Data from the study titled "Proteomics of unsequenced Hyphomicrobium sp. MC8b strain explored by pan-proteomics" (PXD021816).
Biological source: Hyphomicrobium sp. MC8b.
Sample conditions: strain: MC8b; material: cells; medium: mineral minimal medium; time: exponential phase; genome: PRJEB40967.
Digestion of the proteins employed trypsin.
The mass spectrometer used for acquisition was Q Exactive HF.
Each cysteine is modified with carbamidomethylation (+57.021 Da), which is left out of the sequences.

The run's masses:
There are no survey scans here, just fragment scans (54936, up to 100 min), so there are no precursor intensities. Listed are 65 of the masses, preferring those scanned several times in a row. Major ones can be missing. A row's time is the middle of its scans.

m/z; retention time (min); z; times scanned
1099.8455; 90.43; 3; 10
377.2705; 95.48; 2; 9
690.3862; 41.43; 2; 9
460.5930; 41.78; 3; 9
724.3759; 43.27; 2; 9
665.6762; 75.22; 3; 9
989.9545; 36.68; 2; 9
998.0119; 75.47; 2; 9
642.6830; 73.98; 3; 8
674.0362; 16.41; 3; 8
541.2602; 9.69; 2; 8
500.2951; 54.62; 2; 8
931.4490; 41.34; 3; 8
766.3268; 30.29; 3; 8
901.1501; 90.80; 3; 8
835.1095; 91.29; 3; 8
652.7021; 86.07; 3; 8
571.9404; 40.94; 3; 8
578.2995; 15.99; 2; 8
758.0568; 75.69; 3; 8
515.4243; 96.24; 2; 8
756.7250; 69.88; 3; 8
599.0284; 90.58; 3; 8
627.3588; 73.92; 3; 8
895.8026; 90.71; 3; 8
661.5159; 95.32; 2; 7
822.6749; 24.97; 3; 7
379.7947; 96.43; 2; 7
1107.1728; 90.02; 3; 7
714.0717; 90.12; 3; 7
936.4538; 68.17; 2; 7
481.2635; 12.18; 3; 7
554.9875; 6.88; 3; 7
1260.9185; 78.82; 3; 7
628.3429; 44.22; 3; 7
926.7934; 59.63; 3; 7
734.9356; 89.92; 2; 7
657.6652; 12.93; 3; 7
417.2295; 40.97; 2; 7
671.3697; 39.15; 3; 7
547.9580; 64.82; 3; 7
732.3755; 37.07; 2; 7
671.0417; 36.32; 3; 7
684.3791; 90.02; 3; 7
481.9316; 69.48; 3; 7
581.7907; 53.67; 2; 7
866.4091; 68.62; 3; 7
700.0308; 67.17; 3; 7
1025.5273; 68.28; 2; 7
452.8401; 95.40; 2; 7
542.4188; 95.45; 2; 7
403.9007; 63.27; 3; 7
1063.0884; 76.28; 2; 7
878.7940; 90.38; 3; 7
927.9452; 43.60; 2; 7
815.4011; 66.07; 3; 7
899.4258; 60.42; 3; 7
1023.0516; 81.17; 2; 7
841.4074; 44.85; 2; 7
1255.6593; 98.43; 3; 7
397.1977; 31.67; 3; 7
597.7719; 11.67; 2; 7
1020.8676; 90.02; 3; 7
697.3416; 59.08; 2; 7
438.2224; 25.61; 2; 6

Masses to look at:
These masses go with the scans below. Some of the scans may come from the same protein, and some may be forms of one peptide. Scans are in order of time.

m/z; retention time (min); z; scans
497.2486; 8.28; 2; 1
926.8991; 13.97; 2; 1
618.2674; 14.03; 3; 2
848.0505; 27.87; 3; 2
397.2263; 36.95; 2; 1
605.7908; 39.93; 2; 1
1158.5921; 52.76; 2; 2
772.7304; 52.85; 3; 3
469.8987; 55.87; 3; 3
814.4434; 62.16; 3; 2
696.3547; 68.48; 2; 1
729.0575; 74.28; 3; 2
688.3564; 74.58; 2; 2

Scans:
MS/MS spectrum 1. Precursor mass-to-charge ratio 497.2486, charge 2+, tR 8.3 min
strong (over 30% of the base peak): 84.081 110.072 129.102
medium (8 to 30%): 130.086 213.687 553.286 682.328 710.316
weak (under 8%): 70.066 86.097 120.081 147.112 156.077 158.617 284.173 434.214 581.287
Labelled peaks: K-NH3 immonium = 84.08, H immonium = 110.07, F immonium = 120.08, y1-H2O = 129.10, y1-NH3 = 130.09, y1 = 147.11, y2 = 284.17, b3 = 434.21, a4 = 553.29, b4 = 581.29, a5 = 682.33, b5 = 710.32
Top candidate: RYNFEHK
Probability correct: 0.98
Lower-ranked matches: none close

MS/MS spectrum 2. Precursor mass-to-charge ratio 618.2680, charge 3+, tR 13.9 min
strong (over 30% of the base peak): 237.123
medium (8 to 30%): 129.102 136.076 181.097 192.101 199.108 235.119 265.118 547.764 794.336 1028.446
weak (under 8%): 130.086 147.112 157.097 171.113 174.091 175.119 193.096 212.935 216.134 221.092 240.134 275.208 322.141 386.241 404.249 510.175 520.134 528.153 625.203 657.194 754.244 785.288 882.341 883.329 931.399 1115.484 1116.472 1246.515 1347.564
Labelled peaks: y1-H2O = 129.10, y1-NH3 = 130.09, Y immonium = 136.08, y1 = 147.11, int PT-CO = 171.11, int PT-H2O = 181.10, int YG-CO = 193.10, int PT = 199.11, int YG = 221.09, int PH = 235.12, a2 = 237.12, b2 = 265.12, y2 = 275.21, b3 = 322.14, y3-H2O = 386.24, y3 = 404.25, int PHCD = 510.18, int CDDE = 520.13, int HCDD = 528.15, int PHCDD = 625.20, int PHCDDE = 754.24, y6 = 794.34, y7 = 931.40, y8 = 1028.45, y9 = 1115.48, y10 = 1246.52, y11 = 1347.56
Top candidate: TYGSPTMSPHCDDEKK
Probability correct: 0.99
Lower-ranked matches: none close

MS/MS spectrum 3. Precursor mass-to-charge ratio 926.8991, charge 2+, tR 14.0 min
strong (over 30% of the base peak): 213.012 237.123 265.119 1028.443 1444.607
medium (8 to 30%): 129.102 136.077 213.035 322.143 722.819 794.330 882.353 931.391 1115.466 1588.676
Same neutral mass as scan 2, in a different charge state and at about the same time. Recurring here: that scan's b2, b3, y6, y7, y8 and y9.
Labelled peaks: y1-H2O = 129.10, Y immonium = 136.08, a2 = 237.12, b2 = 265.12, b3 = 322.14, y12++ = 722.82, y6 = 794.33, y7 = 931.39, y8 = 1028.44, y9 = 1115.47, y12 = 1444.61, y14 = 1588.68
Top candidate: TYGSPTMSPHCDDEKK
Probability correct: 0.90
Lower-ranked matches: none close

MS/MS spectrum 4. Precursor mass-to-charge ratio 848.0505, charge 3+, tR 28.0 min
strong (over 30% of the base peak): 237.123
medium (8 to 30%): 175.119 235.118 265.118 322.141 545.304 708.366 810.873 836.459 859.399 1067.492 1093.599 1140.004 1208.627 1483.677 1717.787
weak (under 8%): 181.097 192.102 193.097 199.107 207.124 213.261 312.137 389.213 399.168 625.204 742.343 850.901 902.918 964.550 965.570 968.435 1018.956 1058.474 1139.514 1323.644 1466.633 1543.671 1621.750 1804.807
Compared with scan 3, the neutral mass is about 689.35 Da heavier. Recurring here: that scan's b2 and b3. Shifted by that mass, divided by the ion's charge: scan 3's y6 to 1483.68 (y12 here), y8 to 1717.79 (y14 here), y9 to 1804.81 (y15 here), y12++ to 1067.49 (y18++ here).
Labelled peaks: y1 = 175.12, int PT-H2O = 181.10, int PT = 199.11, int PH-CO = 207.12, int PH = 235.12, a2 = 237.12, b2 = 265.12, b3 = 322.14, y3 = 389.21, y5 = 545.30, int PHCDD = 625.20, y6 = 708.37, y12++ = 742.34, y13++ = 810.87, y7 = 836.46, y14++ = 859.40, y15++ = 902.92, y8 = 964.55, y16++ = 968.44, y17++ = 1018.96, y18-H2O++ = 1058.47, y18++ = 1067.49, y9 = 1093.60, y20++ = 1139.51, y10 = 1208.63, y11 = 1323.64, y12 = 1483.68, y14 = 1717.79, y15 = 1804.81
Top candidate: TYGSPTMSPHCDDEKKYGVVDR
Probability correct: 0.99
Lower-ranked matches: none close

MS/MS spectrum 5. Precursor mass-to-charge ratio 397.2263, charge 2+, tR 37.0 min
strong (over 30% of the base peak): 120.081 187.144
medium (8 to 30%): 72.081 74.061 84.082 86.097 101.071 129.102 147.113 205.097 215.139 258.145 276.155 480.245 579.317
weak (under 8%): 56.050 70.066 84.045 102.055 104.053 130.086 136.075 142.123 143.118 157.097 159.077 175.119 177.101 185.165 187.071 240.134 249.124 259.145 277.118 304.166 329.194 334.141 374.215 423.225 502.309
Labelled peaks: V immonium = 72.08, a1 = 74.06, E-H2O immonium = 84.05, K-NH3 immonium = 84.08, L/I immonium = 86.10, E immonium = 102.06, F immonium = 120.08, y1-H2O = 129.10, y1-NH3 = 130.09, y1 = 147.11, int VG = 157.10, int GF-CO = 177.10, a2 = 187.14, int GF = 205.10, b2 = 215.14, int FE-CO = 249.12, y2-H2O = 258.15, y2 = 276.16, int FE = 277.12, int VGF = 304.17, int GFE = 334.14, y3 = 423.23, y4 = 480.25, y5 = 579.32
Top candidate: TLVGFEK
Probability correct: 0.99
Lower-ranked matches: none close

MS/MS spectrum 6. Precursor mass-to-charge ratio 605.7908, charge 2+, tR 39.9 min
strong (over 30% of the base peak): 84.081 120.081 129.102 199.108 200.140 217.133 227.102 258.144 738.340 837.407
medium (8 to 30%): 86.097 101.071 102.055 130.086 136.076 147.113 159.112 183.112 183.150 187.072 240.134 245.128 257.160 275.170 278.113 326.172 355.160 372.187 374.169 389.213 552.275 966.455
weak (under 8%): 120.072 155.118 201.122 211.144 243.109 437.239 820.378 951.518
Labelled peaks: K-NH3 immonium = 84.08, Q immonium = 101.07, E immonium = 102.06, F immonium = 120.08, y1-H2O = 129.10, y1-NH3 = 130.09, Y immonium = 136.08, y1 = 147.11, int GE = 187.07, int PE-CO = 199.11, a2 = 217.13, int PE = 227.10, int NQ = 243.11, b2 = 245.13, y2-H2O = 257.16, y2-NH3 = 258.14, y2 = 275.17, int YN = 278.11, int PEV = 326.17, y3-NH3 = 372.19, b3 = 374.17, y3 = 389.21, y4 = 552.28, y6 = 738.34, y7-NH3 = 820.38, y7 = 837.41, y8 = 966.46
Top candidate: FPEVGEYNQK
Probability correct: 0.99
Lower-ranked matches: none close

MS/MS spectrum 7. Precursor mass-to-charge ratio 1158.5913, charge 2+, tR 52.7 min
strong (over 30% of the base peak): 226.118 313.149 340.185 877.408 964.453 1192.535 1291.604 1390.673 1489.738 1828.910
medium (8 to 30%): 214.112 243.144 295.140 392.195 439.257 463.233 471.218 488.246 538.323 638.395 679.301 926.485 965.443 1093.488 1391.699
Labelled peaks: int NK = 243.14, int PEL = 340.19, y3 = 392.20, y4 = 463.23, b5-NH3 = 471.22, b5 = 488.25, y6 = 679.30, y8 = 877.41, b9 = 926.49, y9 = 964.45, y10 = 1093.49, y11 = 1192.54, y12 = 1291.60, y13 = 1390.67, y14 = 1489.74, y17 = 1828.91
Top candidate: ASSNKPELVVVVESPTSEANMK
Probability correct: 0.99
Lower-ranked matches: none close

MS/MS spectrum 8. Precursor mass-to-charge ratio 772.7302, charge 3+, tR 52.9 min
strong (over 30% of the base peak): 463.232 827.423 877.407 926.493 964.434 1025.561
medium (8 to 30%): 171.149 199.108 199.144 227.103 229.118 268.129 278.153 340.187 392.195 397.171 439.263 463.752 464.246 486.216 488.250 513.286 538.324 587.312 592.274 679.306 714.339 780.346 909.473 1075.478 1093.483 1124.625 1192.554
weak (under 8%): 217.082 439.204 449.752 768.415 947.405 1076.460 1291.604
The same neutral mass as scan 7, at another charge and at about the same time. Shared peaks include scan 7's y3, y4, y6, y8, y9, y10, y11 and y12.
Labelled peaks: int VV-CO = 171.15, int PT = 199.11, int VV = 199.14, int ES = 217.08, int PE = 227.10, int VE = 229.12, y2 = 278.15, int PEL = 340.19, y3 = 392.20, y8++ = 439.20, y4 = 463.23, b9++ = 463.75, int PTSEA = 486.22, b5 = 488.25, b10++ = 513.29, int PELVV = 538.32, y5 = 592.27, y6 = 679.31, b7 = 714.34, y7 = 780.35, b8 = 827.42, y8 = 877.41, b9-NH3 = 909.47, b9 = 926.49, y9-NH3 = 947.41, y9 = 964.43, b10 = 1025.56, y10-H2O = 1075.48, y10-NH3 = 1076.46, y10 = 1093.48, b11 = 1124.63, y11 = 1192.55, y12 = 1291.60
Top candidate: ASSNKPELVVVVESPTSEANMK
Probability correct: 0.99
Lower-ranked matches: none close

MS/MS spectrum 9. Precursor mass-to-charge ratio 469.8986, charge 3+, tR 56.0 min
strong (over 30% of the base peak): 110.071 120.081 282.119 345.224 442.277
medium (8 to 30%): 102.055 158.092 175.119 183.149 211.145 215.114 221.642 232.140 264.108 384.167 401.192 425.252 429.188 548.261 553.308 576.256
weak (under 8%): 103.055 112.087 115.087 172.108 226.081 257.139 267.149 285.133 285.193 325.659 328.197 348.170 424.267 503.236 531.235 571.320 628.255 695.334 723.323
Labelled peaks: E immonium = 102.06, H immonium = 110.07, R-NH3 immonium = 112.09, F immonium = 120.08, y1-NH3 = 158.09, y1 = 175.12, int PL-CO = 183.15, int PL = 211.15, y2-NH3 = 215.11, y4++ = 221.64, y2 = 232.14, int HF-CO = 257.14, b3-H2O = 264.11, b3 = 282.12, int HF = 285.13, y3-NH3 = 328.20, y3 = 345.22, a4 = 401.19, y4-H2O = 424.27, y4-NH3 = 425.25, b4 = 429.19, y4 = 442.28, a5 = 548.26, y5-H2O = 553.31, y5 = 571.32, b5 = 576.26, a6 = 695.33, b6 = 723.32
Top candidate: SGHFFFNEPLGR
Probability correct: 0.99
Lower-ranked matches: none close

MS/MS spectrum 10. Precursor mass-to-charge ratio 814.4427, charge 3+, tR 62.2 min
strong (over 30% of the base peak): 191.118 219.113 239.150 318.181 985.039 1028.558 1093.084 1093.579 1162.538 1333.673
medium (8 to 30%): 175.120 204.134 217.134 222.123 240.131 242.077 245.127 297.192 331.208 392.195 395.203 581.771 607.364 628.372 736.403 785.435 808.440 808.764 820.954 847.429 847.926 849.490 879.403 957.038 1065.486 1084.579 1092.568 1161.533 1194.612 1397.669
Labelled peaks: y1 = 175.12, b2-H2O = 239.15, b2-NH3 = 240.13, y3 = 331.21, p-H2O+++ = 808.44, p-NH3+++ = 808.76, y19++ = 985.04, y20++ = 1028.56, b21++ = 1084.58, y21++ = 1093.08, y21++ iso1 = 1093.58
Top candidate: QKESGGHVAGQAIRELITVNGVR and a sodium ion in place of a proton (+21.982 Da), position not fixed by the fragments
Probability correct: 0.40
Lower-ranked matches: something unlisted (0.60)

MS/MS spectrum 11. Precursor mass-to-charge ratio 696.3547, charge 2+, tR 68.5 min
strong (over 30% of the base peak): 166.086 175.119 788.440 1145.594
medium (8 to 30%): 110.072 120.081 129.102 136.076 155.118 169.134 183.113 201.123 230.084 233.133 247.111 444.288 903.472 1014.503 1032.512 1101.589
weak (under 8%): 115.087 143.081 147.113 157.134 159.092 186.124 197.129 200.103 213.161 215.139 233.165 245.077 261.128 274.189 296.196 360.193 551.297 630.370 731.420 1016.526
Labelled peaks: W immonium = 159.09, y1 = 175.12, b2-CH4SO = 183.11, int LV = 213.16, int M[Oxidation]L-CO = 233.13, int ED = 245.08, b2 = 247.11, int M[Oxidation]L = 261.13, y2 = 274.19, b3-CH4SO = 296.20, b3 = 360.19, y4 = 444.29, y5 = 630.37, y6 = 731.42, y7 = 788.44, y8 = 903.47, y9-H2O = 1014.50, y9 = 1032.51, y10 = 1145.59
Top candidate: VM[Oxidation]LEDGTWGLVR
Probability correct: 0.99
Lower-ranked matches: none close

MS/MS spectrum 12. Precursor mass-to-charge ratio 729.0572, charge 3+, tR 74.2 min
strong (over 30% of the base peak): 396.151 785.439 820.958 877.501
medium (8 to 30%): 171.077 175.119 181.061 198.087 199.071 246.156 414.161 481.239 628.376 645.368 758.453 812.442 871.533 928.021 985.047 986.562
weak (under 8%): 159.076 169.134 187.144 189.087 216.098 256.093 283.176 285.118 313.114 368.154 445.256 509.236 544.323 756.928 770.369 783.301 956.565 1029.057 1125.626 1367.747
Labelled peaks: y1 = 175.12, a2 = 189.09, b2-H2O = 199.07, b3-H2O = 256.09, b4-H2O = 313.11, y4 = 445.26, y5 = 544.32, y6 = 645.37, y7 = 758.45, y8 = 871.53, y17++ = 928.02, y19++ = 985.05
Top candidate: ESGGHVAGQAIRELITVNGVR + a sodium ion in place of a proton (+21.982 Da) (site open)
Probability correct: 0.40
Lower-ranked matches: something unlisted (0.60)

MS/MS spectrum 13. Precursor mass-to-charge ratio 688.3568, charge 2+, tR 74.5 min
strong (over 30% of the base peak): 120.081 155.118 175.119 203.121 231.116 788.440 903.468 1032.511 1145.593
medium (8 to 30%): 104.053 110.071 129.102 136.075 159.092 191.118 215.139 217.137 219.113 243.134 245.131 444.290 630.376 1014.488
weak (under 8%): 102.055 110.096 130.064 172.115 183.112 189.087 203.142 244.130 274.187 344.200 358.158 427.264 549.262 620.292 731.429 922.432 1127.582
Relative to scan 11, the neutral mass is about 16.00 Da lighter. Shared peaks include that scan's y1, y2, y4, y5, y7, y8, y9 and y10. Moved by the same mass: scan 11's b2 to 231.12, b3 to 344.20.
Labelled peaks: E immonium = 102.06, M immonium = 104.05, W immonium = 159.09, y1 = 175.12, a2 = 203.12, int LE-CO = 215.14, int ML-CO = 217.14, b2 = 231.12, int LE = 243.13, int ML = 245.13, y2 = 274.19, b3 = 344.20, int LED = 358.16, y4-NH3 = 427.26, y4 = 444.29, y5 = 630.38, y7 = 788.44, y8 = 903.47, y9 = 1032.51, y10-H2O = 1127.58, y10 = 1145.59
Top candidate: VMLEDGTWGLVR
Probability correct: 0.99
Lower-ranked matches: none close

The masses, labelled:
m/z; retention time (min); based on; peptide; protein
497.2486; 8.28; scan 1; RYNFEHK; Phosphomannomutase / phosphoglucomutase (A0A1I7NWU2)
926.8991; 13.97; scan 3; TYGSPTMSPHCDDEKK; Phosphomannomutase / phosphoglucomutase (A0A1I7NWU2)
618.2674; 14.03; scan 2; TYGSPTMSPHCDDEKK; Phosphomannomutase / phosphoglucomutase (A0A1I7NWU2)
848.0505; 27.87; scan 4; TYGSPTMSPHCDDEKKYGVVDR; Phosphomannomutase / phosphoglucomutase (A0A1I7NWU2)
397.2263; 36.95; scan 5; TLVGFEK; Phosphomannomutase / phosphoglucomutase (A0A1I7NWU2)
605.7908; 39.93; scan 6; FPEVGEYNQK; Phosphomannomutase / phosphoglucomutase (A0A1I7NWU2)
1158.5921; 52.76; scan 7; ASSNKPELVVVVESPTSEANMK; Phosphomannomutase / phosphoglucomutase (A0A1I7NWU2)
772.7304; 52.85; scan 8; ASSNKPELVVVVESPTSEANMK; Phosphomannomutase / phosphoglucomutase (A0A1I7NWU2)
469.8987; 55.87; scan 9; SGHFFFNEPLGR; Phosphomannomutase / phosphoglucomutase (A0A1I7NWU2)
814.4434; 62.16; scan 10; QKESGGHVAGQAIRELITVNGVR plus a sodium ion in place of a proton (+21.982 Da), site not determined (only a guess); Phosphomannomutase / phosphoglucomutase (A0A1I7NWU2), if the peptide is right
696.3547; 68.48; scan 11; VM[Oxidation]LEDGTWGLVR; Phosphomannomutase / phosphoglucomutase (A0A1I7NWU2)
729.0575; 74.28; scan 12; ESGGHVAGQAIRELITVNGVR and a sodium ion in place of a proton (+21.982 Da), position not fixed by the fragments (only a guess); Phosphomannomutase / phosphoglucomutase (A0A1I7NWU2), if the peptide is right
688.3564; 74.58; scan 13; VMLEDGTWGLVR; Phosphomannomutase / phosphoglucomutase (A0A1I7NWU2)

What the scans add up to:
- Scans 1, 2, 3, 4, 5, 6, 7, 8, 9, 11 and 13: 8 peptides of Phosphomannomutase / phosphoglucomutase (SAMN04488557_4163, A0A1I7NWU2, Hyphomicrobium facile). These scans cover residues 332-357, 391-412, 443-476 and 489-498 of its 501 residues. Scans 10 and 12 may belong here too.